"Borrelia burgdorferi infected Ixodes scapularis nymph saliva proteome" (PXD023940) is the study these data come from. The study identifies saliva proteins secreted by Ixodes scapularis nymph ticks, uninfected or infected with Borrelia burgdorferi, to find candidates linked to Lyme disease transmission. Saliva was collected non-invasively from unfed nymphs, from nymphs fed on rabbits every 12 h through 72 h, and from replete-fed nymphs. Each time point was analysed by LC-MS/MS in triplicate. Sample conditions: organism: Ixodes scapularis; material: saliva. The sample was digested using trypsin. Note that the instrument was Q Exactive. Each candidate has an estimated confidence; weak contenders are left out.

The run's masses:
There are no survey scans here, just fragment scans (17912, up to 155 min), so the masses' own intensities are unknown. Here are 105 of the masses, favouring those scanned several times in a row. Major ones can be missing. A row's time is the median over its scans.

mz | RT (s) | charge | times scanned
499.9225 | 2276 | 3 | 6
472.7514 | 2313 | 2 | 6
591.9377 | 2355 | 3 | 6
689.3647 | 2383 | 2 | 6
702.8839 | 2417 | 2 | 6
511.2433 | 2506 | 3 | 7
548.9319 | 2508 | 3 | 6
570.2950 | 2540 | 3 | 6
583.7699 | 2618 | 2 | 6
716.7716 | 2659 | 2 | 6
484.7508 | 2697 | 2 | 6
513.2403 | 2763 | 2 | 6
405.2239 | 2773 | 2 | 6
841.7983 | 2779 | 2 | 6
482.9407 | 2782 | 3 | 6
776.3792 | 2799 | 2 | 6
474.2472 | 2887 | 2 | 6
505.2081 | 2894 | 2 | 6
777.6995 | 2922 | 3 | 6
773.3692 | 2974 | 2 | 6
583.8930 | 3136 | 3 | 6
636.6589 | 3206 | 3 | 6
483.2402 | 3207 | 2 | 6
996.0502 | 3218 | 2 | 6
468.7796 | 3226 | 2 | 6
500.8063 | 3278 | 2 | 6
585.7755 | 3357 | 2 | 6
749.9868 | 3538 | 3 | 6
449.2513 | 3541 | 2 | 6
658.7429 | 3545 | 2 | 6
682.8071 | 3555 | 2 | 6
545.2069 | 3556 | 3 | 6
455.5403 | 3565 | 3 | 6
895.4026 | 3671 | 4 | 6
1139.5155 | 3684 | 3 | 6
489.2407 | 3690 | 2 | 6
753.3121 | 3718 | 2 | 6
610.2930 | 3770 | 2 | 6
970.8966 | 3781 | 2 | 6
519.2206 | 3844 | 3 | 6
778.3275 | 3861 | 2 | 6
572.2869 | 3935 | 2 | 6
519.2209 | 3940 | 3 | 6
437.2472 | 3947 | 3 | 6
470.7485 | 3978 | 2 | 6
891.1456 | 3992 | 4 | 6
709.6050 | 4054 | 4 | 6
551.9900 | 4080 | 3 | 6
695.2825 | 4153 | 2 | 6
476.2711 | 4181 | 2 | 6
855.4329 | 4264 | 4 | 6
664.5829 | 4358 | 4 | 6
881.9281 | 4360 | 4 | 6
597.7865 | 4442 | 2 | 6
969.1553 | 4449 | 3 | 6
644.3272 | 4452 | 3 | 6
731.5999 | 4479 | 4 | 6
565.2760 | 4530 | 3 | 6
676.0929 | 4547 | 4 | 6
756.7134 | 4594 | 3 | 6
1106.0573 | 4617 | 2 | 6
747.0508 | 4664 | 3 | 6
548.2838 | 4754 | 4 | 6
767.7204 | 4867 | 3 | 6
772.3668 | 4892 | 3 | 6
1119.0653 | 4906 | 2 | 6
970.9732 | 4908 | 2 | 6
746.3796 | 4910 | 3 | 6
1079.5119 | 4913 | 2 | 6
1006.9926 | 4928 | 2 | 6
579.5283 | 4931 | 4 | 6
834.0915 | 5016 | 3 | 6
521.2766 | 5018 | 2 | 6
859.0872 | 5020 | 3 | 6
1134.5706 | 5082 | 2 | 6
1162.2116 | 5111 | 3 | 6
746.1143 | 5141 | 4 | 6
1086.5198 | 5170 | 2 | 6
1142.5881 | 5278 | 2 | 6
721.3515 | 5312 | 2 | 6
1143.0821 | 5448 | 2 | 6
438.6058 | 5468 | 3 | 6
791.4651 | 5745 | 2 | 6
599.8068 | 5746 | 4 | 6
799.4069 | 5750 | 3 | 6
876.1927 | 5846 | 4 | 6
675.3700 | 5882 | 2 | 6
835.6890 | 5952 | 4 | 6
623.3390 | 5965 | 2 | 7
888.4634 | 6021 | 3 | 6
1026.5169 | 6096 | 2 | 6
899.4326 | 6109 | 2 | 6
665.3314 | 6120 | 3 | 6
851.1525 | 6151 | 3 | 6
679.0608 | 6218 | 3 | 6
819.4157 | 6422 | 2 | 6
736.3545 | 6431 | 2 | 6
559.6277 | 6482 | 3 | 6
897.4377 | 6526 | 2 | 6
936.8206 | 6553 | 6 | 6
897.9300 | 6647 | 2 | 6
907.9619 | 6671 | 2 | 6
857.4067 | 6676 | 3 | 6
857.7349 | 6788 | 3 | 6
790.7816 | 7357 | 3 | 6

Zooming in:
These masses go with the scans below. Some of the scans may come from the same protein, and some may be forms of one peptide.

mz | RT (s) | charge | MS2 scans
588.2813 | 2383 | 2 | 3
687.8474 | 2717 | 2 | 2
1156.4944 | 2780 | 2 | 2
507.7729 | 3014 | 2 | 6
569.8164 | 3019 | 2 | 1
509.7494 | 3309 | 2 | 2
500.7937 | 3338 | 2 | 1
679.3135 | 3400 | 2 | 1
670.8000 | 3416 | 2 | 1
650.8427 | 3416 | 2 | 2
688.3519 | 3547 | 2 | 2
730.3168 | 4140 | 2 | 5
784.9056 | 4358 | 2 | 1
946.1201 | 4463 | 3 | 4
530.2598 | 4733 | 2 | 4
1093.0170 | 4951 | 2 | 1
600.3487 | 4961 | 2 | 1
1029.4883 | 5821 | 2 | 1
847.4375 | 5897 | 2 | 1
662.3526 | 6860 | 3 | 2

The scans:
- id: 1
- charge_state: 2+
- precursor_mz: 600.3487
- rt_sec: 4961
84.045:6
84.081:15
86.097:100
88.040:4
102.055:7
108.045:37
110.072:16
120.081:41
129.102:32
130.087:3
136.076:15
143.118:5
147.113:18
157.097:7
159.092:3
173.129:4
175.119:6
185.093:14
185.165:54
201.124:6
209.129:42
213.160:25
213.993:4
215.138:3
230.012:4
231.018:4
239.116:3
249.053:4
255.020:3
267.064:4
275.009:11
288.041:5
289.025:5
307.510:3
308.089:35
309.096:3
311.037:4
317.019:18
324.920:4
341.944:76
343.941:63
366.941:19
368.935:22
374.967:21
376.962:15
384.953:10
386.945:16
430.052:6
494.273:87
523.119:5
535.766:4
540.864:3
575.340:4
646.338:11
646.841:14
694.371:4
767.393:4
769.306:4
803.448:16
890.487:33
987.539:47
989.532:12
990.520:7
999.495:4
Proposed peptide: VIPSEVLDSLK - 80%
Peak annotations: immonium E-H2O = 84.05 | immonium K-NH3 = 84.08 | immonium L/I = 86.10 | immonium D = 88.04 | immonium E = 102.06 | y1-H2O = 129.10 | y1-NH3 = 130.09 | y1 = 147.11 | a2 = 185.17 | b2 = 213.16 | y9 2+ = 494.27 | y5 = 575.34 | y7 = 803.45 | y8 = 890.49 | y9 = 987.54

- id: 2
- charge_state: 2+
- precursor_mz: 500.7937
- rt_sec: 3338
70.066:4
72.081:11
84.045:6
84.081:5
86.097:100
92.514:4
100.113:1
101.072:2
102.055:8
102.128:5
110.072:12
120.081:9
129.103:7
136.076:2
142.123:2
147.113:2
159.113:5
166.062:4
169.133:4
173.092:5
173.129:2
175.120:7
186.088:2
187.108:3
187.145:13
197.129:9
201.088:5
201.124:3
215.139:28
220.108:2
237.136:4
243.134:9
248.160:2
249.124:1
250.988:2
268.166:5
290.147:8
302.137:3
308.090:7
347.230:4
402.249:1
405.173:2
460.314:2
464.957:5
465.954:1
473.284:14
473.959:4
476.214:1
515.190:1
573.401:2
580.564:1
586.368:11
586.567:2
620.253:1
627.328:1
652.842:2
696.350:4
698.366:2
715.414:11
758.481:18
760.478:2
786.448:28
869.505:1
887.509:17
Proposed peptide: LTAELAQVR - 99%
Peak annotations: immonium V = 72.08 | immonium E-H2O = 84.05 | immonium L/I = 86.10 | immonium Q = 101.07 | immonium E = 102.06 | internal-TA = 173.09 | y1 = 175.12 | a2 = 187.15 | b2-H2O = 197.13 | internal-AE = 201.09 | b2 = 215.14 | internal-EL = 243.13 | b3-H2O = 268.17 | internal-TAE = 302.14 | y3 = 402.25 | y4 = 473.28 | y5 = 586.37 | y6 = 715.41 | y7 = 786.45 | y8 = 887.51

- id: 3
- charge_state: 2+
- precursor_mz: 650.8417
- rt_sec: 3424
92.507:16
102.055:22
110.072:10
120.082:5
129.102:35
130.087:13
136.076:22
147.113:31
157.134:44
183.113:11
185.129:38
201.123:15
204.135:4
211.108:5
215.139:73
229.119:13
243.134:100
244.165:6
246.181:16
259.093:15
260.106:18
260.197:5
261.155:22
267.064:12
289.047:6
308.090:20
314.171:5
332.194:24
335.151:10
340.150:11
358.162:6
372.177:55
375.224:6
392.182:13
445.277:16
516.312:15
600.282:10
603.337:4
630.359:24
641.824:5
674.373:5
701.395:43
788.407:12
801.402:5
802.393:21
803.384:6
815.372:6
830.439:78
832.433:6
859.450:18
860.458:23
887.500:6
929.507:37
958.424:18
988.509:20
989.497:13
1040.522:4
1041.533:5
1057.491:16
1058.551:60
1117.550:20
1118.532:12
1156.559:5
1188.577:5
Proposed peptide: LEEVEANALAGGK - 99%
Peak annotations: immonium E = 102.06 | y1-H2O = 129.10 | y1-NH3 = 130.09 | y1 = 147.11 | internal-AL-CO = 157.13 | internal-AL = 185.13 | internal-EV-CO = 201.12 | y2 = 204.14 | internal-EV-H2O = 211.11 | a2 = 215.14 | internal-EV = 229.12 | b2 = 243.13 | internal-EE = 259.09 | y3 = 261.16 | y4 = 332.19 | internal-EEV-H2O = 340.15 | internal-EEV = 358.16 | b3 = 372.18 | y5 = 445.28 | y6 = 516.31 | y7 = 630.36 | y8 = 701.40 | y9 = 830.44 | y10 = 929.51 | b10 = 1040.52 | b10 iso1 = 1041.53 | y11 = 1058.55

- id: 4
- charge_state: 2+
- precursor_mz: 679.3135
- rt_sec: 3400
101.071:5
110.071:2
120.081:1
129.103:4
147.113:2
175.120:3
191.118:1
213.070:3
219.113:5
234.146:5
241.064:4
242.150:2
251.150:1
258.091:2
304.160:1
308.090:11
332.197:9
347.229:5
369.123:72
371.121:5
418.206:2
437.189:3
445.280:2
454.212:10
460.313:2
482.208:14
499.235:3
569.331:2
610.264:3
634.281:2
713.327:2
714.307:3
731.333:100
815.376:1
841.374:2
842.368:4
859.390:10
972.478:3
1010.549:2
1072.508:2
Proposed peptide: C(+57.02)PQLQPSENER - 99%
Peak annotations: immonium Q = 101.07 | y1 = 175.12 | internal-QL = 242.15 | b2 = 258.09 | y2 = 304.16 | b3-NH3 = 369.12 | y3 = 418.21 | b4-NH3 = 482.21 | b4 = 499.24 | b5-NH3 = 610.26 | y5 = 634.28 | y6-H2O = 713.33 | y6-NH3 = 714.31 | y6 = 731.33 | y7-H2O = 841.37 | y7-NH3 = 842.37 | y7 = 859.39 | y8 = 972.48

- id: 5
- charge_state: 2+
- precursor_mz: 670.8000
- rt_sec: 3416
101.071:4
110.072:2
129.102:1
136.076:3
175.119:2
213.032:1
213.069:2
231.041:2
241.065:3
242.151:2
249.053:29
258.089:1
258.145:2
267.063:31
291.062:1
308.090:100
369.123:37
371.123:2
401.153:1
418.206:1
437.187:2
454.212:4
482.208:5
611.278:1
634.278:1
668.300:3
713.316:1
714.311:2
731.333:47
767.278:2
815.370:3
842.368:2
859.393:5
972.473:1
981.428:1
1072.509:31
Compared with scan 4, the neutral mass is about 17.03 Da lighter. The peaks in common include that scan's y1, y3, y5, y6, y7 and y8. Shifted by that mass: scan 4's b2 to 241.07, b4 to 482.21.
Proposed peptide: C(+39.99)PQLQPSENER - 75%
Peak annotations: immonium Q = 101.07 | y1 = 175.12 | a2 = 213.07 | b2 = 241.07 | b3 = 369.12 | y3 = 418.21 | a4 = 454.21 | b4 = 482.21 | y5 = 634.28 | y6-H2O = 713.32 | y6-NH3 = 714.31 | y6 = 731.33 | y7-NH3 = 842.37 | y7 = 859.39 | y8 = 972.47

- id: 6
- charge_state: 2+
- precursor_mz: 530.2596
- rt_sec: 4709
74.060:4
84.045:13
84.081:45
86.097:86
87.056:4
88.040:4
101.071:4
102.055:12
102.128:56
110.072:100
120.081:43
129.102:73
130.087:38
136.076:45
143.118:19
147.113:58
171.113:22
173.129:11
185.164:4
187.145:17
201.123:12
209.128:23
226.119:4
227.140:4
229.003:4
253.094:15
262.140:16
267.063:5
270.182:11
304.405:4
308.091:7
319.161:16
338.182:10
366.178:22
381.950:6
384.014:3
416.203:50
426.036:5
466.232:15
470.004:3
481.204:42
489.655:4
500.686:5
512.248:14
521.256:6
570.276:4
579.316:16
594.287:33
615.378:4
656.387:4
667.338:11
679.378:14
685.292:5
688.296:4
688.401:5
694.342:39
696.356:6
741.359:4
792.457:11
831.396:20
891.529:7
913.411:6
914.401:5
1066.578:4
Proposed peptide: unassigned

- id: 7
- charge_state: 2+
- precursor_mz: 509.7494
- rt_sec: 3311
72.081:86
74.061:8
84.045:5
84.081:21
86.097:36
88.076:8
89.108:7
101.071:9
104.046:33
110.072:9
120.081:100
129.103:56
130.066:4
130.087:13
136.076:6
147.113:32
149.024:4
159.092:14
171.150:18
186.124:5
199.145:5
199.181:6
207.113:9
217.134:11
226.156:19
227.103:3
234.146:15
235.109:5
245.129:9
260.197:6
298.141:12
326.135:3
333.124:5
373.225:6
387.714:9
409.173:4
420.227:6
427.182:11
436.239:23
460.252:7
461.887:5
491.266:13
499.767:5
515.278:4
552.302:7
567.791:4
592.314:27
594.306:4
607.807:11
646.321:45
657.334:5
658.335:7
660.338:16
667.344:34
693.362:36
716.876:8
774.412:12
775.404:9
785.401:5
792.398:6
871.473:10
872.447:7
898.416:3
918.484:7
Proposed peptide: (-17.03)-QDVTTC(+57.02)ALK - 99%
Peak annotations: immonium V = 72.08 | immonium T = 74.06 | a1 = 84.05 | immonium K-NH3 = 84.08 | immonium L/I = 86.10 | immonium Q = 101.07 | y1-H2O = 129.10 | y1-NH3 = 130.09 | y1 = 147.11 | y2 = 260.20 | a3 = 298.14 | b3 = 326.14 | internal-TC(+57.02)A = 333.12 | y7-H2O 2+ = 387.71 | b4-H2O = 409.17 | b4 = 427.18 | y4 = 491.27 | y5 = 592.31 | y6 = 693.36 | y7-H2O = 774.41 | y7-NH3 = 775.40
Likely also present: FPKPEWSK (2+), giving y2 = 234.15 | b2 = 245.13 | b3 = 373.23 | y3 = 420.23 | y5 = 646.32 | b6 = 785.40 | y7 = 871.47

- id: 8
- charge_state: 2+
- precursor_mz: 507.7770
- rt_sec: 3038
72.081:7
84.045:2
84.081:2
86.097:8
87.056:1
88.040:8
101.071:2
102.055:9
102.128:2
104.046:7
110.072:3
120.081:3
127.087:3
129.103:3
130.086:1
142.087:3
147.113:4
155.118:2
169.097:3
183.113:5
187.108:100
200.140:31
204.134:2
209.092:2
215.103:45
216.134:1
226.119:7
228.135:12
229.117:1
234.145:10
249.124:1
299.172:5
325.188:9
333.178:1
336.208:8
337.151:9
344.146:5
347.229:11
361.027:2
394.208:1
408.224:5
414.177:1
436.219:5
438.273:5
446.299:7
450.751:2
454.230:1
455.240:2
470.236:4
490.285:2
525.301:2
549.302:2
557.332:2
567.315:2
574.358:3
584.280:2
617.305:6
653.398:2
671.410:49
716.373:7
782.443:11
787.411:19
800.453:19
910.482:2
Proposed peptide: DVEPQVLSK - 99%
Peak annotations: immonium V = 72.08 | immonium E-H2O = 84.05 | immonium K-NH3 = 84.08 | immonium L/I = 86.10 | a1 = 88.04 | immonium Q = 101.07 | immonium E = 102.06 | y1-H2O = 129.10 | y1-NH3 = 130.09 | y1 = 147.11 | a2 = 187.11 | b2 = 215.10 | y2-H2O = 216.13 | internal-PQ = 226.12 | internal-VE = 229.12 | y2 = 234.15 | internal-PQV = 325.19 | y6 2+ = 336.21 | b3 = 344.15 | y3 = 347.23 | internal-PQVL = 438.27 | y4 = 446.30 | internal-VEPQ = 454.23 | internal-PQVLS = 525.30 | y5-NH3 = 557.33 | y5 = 574.36 | y6-H2O = 653.40 | y6 = 671.41 | y7-H2O = 782.44 | y7 = 800.45
Likely also present: NLAVFHEGK (2+), giving y2 = 204.13 | b2 = 228.14 | b3 = 299.17 | y3 = 333.18 | y4 = 470.24 | y5 = 617.31 | y6 = 716.37 | y7 = 787.41

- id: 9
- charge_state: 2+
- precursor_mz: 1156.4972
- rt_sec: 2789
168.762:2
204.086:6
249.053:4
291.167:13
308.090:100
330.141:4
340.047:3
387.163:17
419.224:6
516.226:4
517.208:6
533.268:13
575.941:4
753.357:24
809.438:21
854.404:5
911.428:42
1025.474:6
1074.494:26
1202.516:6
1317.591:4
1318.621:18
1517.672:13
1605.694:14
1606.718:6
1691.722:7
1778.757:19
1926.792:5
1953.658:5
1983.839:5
Proposed peptide: NSQGFSSSSNNQYGTGYNQGSK - 99%
Peak annotations: y3 = 291.17 | b3 = 330.14 | b4 = 387.16 | y4 = 419.22 | b5-H2O = 516.23 | b5-NH3 = 517.21 | y5 = 533.27 | y7 = 753.36 | y8 = 854.40 | y9 = 911.43 | y10 = 1074.49 | y14 = 1517.67 | y16 = 1691.72 | y17 = 1778.76

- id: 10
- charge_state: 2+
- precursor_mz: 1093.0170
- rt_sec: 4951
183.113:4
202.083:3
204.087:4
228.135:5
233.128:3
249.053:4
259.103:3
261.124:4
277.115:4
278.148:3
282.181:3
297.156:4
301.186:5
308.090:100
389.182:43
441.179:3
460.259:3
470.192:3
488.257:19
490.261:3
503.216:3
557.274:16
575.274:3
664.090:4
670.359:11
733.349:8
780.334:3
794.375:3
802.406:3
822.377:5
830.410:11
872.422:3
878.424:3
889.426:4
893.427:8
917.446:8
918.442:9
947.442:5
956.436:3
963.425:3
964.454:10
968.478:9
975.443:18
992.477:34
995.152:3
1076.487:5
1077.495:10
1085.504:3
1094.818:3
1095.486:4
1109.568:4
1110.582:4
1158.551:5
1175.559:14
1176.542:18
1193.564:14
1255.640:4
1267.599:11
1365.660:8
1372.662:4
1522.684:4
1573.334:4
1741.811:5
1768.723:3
Proposed peptide: no confident match

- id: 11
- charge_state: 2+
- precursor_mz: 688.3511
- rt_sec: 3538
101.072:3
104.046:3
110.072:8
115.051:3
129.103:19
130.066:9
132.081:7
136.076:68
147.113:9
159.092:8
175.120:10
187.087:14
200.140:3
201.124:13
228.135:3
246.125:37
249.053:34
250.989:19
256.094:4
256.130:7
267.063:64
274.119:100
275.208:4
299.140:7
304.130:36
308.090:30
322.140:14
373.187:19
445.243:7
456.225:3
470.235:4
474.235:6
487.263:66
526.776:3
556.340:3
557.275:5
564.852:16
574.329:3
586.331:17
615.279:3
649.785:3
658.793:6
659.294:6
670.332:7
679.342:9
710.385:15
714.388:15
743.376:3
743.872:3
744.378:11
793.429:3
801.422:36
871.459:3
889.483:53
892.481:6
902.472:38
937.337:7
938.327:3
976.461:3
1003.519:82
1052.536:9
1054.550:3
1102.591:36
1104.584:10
Proposed peptide: SWVTTSQVPGGTR - 99%
Peak annotations: immonium Q = 101.07 | internal-GG = 115.05 | immonium W = 159.09 | y1 = 175.12 | internal-QV-CO = 200.14 | internal-VT = 201.12 | internal-QV = 228.14 | a2 = 246.13 | b2 = 274.12 | b3 = 373.19 | b4-H2O = 456.23 | y5-NH3 = 470.24 | b4 = 474.24 | y5 = 487.26 | b5-H2O = 557.28 | y6 = 586.33 | precursor-H2O 2+ = 679.34 | y7 = 714.39 | y8 = 801.42 | y9 = 902.47 | y10 = 1003.52 | y11 = 1102.59

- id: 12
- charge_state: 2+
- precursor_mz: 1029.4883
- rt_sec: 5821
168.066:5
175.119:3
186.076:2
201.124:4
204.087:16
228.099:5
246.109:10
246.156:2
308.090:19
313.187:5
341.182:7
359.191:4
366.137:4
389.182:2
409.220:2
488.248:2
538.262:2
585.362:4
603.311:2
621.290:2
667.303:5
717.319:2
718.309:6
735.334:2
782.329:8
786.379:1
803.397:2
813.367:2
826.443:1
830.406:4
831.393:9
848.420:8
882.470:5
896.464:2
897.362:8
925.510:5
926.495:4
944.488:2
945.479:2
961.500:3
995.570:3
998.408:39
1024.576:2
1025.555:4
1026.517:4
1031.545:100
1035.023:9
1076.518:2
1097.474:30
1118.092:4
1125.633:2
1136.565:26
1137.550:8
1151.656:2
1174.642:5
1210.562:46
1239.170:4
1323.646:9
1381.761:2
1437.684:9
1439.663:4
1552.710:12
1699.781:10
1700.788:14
Proposed peptide: SGTIFDNILVTDDEEYAR - 75%
Peak annotations: y1 = 175.12 | internal-VT = 201.12 | b3-H2O = 228.10 | b3 = 246.11 | y2 = 246.16 | b4-H2O = 341.18 | b4 = 359.19 | y3 = 409.22 | b5-H2O = 488.25 | y4 = 538.26 | b6 = 621.29 | y5 = 667.30 | b7-H2O = 717.32 | b7-NH3 = 718.31 | b7 = 735.33 | y6 = 782.33 | b8-H2O = 830.41 | b8-NH3 = 831.39 | b8 = 848.42 | y7 = 897.36 | b9 = 961.50 | y8 = 998.41 | y9 = 1097.47 | y10 = 1210.56 | y11 = 1323.65 | y12 = 1437.68 | y13 = 1552.71 | y14 = 1699.78 | y14 iso1 = 1700.79

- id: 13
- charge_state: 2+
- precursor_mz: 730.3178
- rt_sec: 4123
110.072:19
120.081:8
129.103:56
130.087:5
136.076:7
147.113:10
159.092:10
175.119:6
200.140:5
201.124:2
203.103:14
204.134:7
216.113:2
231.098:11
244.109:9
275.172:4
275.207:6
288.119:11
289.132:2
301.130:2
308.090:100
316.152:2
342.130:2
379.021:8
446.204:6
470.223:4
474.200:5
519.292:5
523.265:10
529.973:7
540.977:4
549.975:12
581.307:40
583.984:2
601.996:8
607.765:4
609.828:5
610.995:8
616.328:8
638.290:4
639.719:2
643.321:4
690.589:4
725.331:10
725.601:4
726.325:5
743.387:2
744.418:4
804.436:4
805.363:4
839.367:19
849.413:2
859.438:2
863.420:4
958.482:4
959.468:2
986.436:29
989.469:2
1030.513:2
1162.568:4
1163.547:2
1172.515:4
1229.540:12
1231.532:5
Proposed peptide: TEGWFNSN(+0.98)GQYR - 98%
Peak annotations: immonium F = 120.08 | immonium Y = 136.08 | immonium W = 159.09 | y1 = 175.12 | a2 = 203.10 | b2 = 231.10 | b3 = 288.12 | a4 = 446.20 | b4 = 474.20 | y4 = 523.27 | y5 = 638.29 | y6 = 725.33 | y7 = 839.37 | y8 = 986.44 | y9 = 1172.52 | y10 = 1229.54

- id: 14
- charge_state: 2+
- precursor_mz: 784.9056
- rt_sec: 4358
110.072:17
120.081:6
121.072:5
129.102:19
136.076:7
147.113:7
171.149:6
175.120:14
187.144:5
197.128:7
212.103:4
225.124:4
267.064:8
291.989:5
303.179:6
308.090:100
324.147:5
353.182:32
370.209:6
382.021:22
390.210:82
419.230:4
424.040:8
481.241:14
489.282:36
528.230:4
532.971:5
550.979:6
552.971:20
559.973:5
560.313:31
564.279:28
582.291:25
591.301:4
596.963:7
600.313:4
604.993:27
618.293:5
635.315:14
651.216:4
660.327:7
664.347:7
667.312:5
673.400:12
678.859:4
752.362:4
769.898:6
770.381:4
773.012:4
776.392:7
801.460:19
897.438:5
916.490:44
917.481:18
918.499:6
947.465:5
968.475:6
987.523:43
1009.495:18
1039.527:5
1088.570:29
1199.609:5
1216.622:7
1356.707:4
Proposed peptide: (-17.03)-QLQQTADQLAVSQR - 99%
Peak annotations: y1 = 175.12 | a2 = 197.13 | b2 = 225.12 | y2 = 303.18 | b3 = 353.18 | internal-LQQ = 370.21 | y3 = 390.21 | b4 = 481.24 | y4 = 489.28 | y5 = 560.31 | b5-H2O = 564.28 | b5 = 582.29 | b6-H2O = 635.32 | y6 = 673.40 | precursor-NH3 2+ = 776.39 | y7 = 801.46 | y8 = 916.49 | y9 = 987.52 | b9 = 1009.50 | y10 = 1088.57 | y11-NH3 = 1199.61 | y11 = 1216.62

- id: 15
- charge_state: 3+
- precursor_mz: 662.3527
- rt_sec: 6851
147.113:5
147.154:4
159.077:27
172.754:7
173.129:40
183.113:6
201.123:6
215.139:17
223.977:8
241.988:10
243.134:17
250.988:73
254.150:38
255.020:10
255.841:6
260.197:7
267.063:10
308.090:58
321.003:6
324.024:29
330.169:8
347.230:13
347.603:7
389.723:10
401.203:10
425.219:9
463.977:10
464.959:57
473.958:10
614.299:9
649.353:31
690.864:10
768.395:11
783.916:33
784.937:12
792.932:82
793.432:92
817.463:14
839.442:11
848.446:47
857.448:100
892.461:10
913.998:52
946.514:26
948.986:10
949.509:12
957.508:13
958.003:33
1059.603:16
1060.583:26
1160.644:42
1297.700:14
Proposed peptide: ASLESSLHTLEVEIESLK - 99%
Peak annotations: y1 = 147.11 | b2 = 159.08 | internal-SL-CO = 173.13 | internal-SL-H2O = 183.11 | internal-SL = 201.12 | internal-TL = 215.14 | internal-LE = 243.13 | b3-H2O = 254.15 | y2 = 260.20 | internal-SLE = 330.17 | y3 = 347.23 | b4 = 401.20 | y11 2+ = 649.35 | y14-H2O 2+ = 783.92 | y14 2+ = 792.93 | y14 2+ iso1 = 793.43 | y7 = 817.46 | y15-H2O 2+ = 848.45 | y15 2+ = 857.45 | y16 2+ = 914.00 | y8 = 946.51 | y17-NH3 2+ = 948.99 | y17 2+ = 957.51 | y9 = 1059.60 | y10 = 1160.64 | y11 = 1297.70

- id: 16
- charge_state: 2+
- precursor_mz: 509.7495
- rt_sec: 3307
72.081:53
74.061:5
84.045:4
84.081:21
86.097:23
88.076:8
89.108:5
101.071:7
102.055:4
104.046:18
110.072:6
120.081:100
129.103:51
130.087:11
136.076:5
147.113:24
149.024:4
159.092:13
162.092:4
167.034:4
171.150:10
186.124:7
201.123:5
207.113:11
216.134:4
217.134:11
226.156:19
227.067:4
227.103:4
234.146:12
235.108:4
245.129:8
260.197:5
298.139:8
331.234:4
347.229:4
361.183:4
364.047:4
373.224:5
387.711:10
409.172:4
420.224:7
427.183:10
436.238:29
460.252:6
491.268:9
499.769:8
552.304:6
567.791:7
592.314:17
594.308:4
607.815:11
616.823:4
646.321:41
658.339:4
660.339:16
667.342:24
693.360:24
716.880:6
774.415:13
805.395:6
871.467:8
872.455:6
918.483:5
Same precursor as scan 7 and at about the same time. The peaks in common include scan 7's b4, y1, y2, y4, y5 and y6.
Proposed peptide: (-17.03)-QDVTTC(+57.02)ALK - 99%
Peak annotations: immonium V = 72.08 | immonium T = 74.06 | a1 = 84.05 | immonium K-NH3 = 84.08 | immonium L/I = 86.10 | immonium Q = 101.07 | y1-H2O = 129.10 | y1-NH3 = 130.09 | y1 = 147.11 | b2 = 227.07 | y2 = 260.20 | a3 = 298.14 | y3 = 331.23 | y7-H2O 2+ = 387.71 | b4-H2O = 409.17 | b4 = 427.18 | y4 = 491.27 | y5 = 592.31 | y6 = 693.36 | y7-H2O = 774.42
Likely also present: FPKPEWSK (2+), giving y2 = 234.15 | b2 = 245.13 | b3 = 373.22 | y3 = 420.22 | y5 = 646.32 | y7 = 871.47

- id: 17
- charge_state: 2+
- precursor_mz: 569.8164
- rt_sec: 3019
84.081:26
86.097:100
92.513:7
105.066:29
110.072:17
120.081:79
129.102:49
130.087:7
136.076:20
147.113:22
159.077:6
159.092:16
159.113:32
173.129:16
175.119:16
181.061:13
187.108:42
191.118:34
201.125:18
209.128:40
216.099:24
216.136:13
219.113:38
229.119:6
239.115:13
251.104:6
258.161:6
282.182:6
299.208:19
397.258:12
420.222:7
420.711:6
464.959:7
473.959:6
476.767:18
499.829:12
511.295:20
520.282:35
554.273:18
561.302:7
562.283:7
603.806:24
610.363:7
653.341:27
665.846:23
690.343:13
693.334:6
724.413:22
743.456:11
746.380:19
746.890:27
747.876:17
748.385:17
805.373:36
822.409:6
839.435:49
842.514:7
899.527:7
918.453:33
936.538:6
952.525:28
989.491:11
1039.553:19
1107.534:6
Proposed peptide: VSLDNVNHLK - 99%
Peak annotations: immonium K-NH3 = 84.08 | immonium L/I = 86.10 | immonium H = 110.07 | y1-H2O = 129.10 | y1-NH3 = 130.09 | y1 = 147.11 | a2 = 159.11 | b2 = 187.11 | b3-H2O = 282.18 | y3 = 397.26 | y7 2+ = 420.22 | y8 2+ = 476.77 | y4 = 511.30 | y9 2+ = 520.28 | precursor-NH3 2+ = 561.30 | y5 = 610.36 | y6 = 724.41 | y7-NH3 = 822.41 | y7 = 839.44 | y8 = 952.53 | y9 = 1039.55

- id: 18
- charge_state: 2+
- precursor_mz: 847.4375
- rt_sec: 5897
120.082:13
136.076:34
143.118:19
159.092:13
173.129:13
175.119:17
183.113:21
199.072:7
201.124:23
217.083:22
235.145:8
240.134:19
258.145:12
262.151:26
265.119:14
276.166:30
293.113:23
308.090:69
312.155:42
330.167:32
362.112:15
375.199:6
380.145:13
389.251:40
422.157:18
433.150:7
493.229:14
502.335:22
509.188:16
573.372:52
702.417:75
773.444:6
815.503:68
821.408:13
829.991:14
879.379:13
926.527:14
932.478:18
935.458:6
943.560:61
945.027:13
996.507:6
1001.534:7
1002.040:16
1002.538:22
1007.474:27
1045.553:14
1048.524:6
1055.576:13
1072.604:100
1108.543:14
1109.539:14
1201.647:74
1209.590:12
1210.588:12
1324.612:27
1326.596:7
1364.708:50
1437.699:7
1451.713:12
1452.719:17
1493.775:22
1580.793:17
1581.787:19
Proposed peptide: ISEYEEQLEALLTR - 99%
Peak annotations: immonium Y = 136.08 | a2 = 173.13 | y1 = 175.12 | b2-H2O = 183.11 | internal-SE-H2O = 199.07 | b2 = 201.12 | internal-SE = 217.08 | internal-EY-CO = 265.12 | y2 = 276.17 | internal-EY = 293.11 | b3-H2O = 312.16 | b3 = 330.17 | internal-SEY = 380.15 | y3 = 389.25 | internal-EYE = 422.16 | b4 = 493.23 | y4 = 502.34 | internal-SEYE = 509.19 | y5 = 573.37 | y6 = 702.42 | y7 = 815.50 | b7 = 879.38 | y8-NH3 = 926.53 | y8 = 943.56 | y9-NH3 = 1055.58 | y9 = 1072.60 | y10 = 1201.65 | y11 = 1364.71 | y13 = 1580.79 | y13 iso1 = 1581.79

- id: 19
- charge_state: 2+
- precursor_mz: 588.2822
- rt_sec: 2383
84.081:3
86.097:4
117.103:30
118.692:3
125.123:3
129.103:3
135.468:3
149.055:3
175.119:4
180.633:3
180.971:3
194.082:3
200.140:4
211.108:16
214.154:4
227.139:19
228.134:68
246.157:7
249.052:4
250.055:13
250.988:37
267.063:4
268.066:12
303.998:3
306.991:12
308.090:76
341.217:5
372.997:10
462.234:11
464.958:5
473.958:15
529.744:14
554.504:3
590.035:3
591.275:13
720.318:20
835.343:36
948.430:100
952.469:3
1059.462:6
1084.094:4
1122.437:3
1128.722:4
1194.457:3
Proposed peptide: VQLDEESEAR - 99%
Peak annotations: immonium L/I = 86.10 | y1 = 175.12 | a2 = 200.14 | b2-NH3 = 211.11 | b2 = 228.13 | y2 = 246.16 | b3 = 341.22 | y4 = 462.23 | y9-H2O 2+ = 529.74 | y5 = 591.28 | y6 = 720.32 | y7 = 835.34 | y8 = 948.43 | y9-NH3 = 1059.46

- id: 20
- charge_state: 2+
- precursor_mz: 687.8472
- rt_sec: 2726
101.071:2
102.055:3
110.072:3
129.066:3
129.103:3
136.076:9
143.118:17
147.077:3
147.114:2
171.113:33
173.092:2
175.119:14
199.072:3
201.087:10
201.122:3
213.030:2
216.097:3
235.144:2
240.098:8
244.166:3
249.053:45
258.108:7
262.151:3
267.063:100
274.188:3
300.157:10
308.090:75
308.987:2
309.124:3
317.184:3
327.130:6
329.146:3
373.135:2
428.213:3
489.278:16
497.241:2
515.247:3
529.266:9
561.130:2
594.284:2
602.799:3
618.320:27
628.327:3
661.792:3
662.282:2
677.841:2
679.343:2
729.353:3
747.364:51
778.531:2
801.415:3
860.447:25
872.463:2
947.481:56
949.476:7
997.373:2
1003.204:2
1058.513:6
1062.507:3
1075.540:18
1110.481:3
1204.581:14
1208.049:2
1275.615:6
Proposed peptide: VAEQSLEESQVR - 99%
Peak annotations: immonium Q = 101.07 | immonium E = 102.06 | a2 = 143.12 | b2 = 171.11 | internal-AE-CO = 173.09 | y1 = 175.12 | internal-AE = 201.09 | internal-SL = 201.12 | internal-QS = 216.10 | internal-EQ-H2O = 240.10 | internal-EQ = 258.11 | y2 = 274.19 | b3 = 300.16 | internal-AEQ = 329.15 | b4 = 428.21 | y4 = 489.28 | b5 = 515.25 | y9-H2O 2+ = 529.27 | y10-NH3 2+ = 594.28 | y10 2+ = 602.80 | y5 = 618.32 | b6 = 628.33 | y6-H2O = 729.35 | y6 = 747.36 | y7 = 860.45 | y8 = 947.48 | y9-NH3 = 1058.51 | y9 = 1075.54 | y10 = 1204.58 | y11 = 1275.62

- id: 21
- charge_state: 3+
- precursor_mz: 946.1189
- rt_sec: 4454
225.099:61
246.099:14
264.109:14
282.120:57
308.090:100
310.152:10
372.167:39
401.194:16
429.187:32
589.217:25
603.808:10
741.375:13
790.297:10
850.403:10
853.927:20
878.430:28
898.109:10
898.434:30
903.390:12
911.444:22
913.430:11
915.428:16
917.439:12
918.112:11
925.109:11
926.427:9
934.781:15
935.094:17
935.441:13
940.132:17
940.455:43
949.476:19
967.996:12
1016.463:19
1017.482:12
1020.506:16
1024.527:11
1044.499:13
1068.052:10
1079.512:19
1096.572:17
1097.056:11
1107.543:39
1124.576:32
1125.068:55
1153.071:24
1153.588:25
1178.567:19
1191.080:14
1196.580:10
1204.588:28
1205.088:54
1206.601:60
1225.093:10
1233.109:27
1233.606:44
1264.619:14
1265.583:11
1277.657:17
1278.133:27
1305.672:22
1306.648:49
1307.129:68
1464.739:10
Proposed peptide: unknown

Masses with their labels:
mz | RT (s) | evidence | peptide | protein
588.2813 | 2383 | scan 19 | VQLDEESEAR | Putative myosin class ii heavy chain (A0A4D5RJP2)
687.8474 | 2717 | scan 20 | VAEQSLEESQVR | Putative myosin class ii heavy chain (A0A4D5RJP2)
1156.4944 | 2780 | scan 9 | NSQGFSSSSNNQYGTGYNQGSK | Secreted salivary gland peptide, putative (B7Q6J9)
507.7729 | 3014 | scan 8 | DVEPQVLSK | Secreted protein, putative (B7Q9Z8)
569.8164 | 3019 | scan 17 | VSLDNVNHLK | Putative myosin class ii heavy chain (A0A4D5RJP2)
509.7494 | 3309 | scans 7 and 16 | (-17.03)-QDVTTC(+57.02)ALK | Secreted protein, putative (B7Q9Z8)
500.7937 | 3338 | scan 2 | LTAELAQVR | Putative myosin class ii heavy chain (A0A4D5RJP2)
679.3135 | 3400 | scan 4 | C(+57.02)PQLQPSENER | Secreted protein, putative (B7Q9Z8)
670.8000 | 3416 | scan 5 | C(+39.99)PQLQPSENER (uncertain) | Secreted protein, putative (B7Q9Z8), if the peptide is right
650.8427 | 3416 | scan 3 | LEEVEANALAGGK | Putative myosin class ii heavy chain (A0A4D5RJP2)
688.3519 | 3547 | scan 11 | SWVTTSQVPGGTR | Putative myosin class ii heavy chain (A0A4D5RJP2)
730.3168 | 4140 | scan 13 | TEGWFNSN(+0.98)GQYR | Secreted protein, putative (B7Q9Z8)
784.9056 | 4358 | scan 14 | (-17.03)-QLQQTADQLAVSQR | Putative myosin class ii heavy chain (A0A4D5RJP2)
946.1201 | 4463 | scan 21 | unlabelled | -
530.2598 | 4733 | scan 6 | unlabelled | -
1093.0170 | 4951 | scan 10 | unlabelled | -
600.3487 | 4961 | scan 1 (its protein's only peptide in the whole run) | VIPSEVLDSLK (uncertain) | Putative fasciclin (A0A4D5RVM9), if the peptide is right (rests on one peptide)
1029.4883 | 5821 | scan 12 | SGTIFDNILVTDDEEYAR (uncertain) | -
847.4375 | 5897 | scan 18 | ISEYEEQLEALLTR | Putative myosin class ii heavy chain (A0A4D5RJP2)
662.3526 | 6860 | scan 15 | ASLESSLHTLEVEIESLK | Putative myosin class ii heavy chain (A0A4D5RJP2)

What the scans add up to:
- Scans 2, 3, 11, 14, 15, 17, 18, 19 and 20: 9 peptides of Putative myosin class ii heavy chain (A0A4D5RJP2). These scans cover residues 218-227, 249-276, 319-332, 483-491, 586-599, 624-635, 720-732 and 849-861 of its 873 residues.
- Scans 4, 7, 8, 13 and 16: 4 peptides of Secreted protein, putative (8038114, B7Q9Z8). These scans cover residues 48-58, 90-110 and 126-134 of its 187 residues. Scan 5 may belong here too.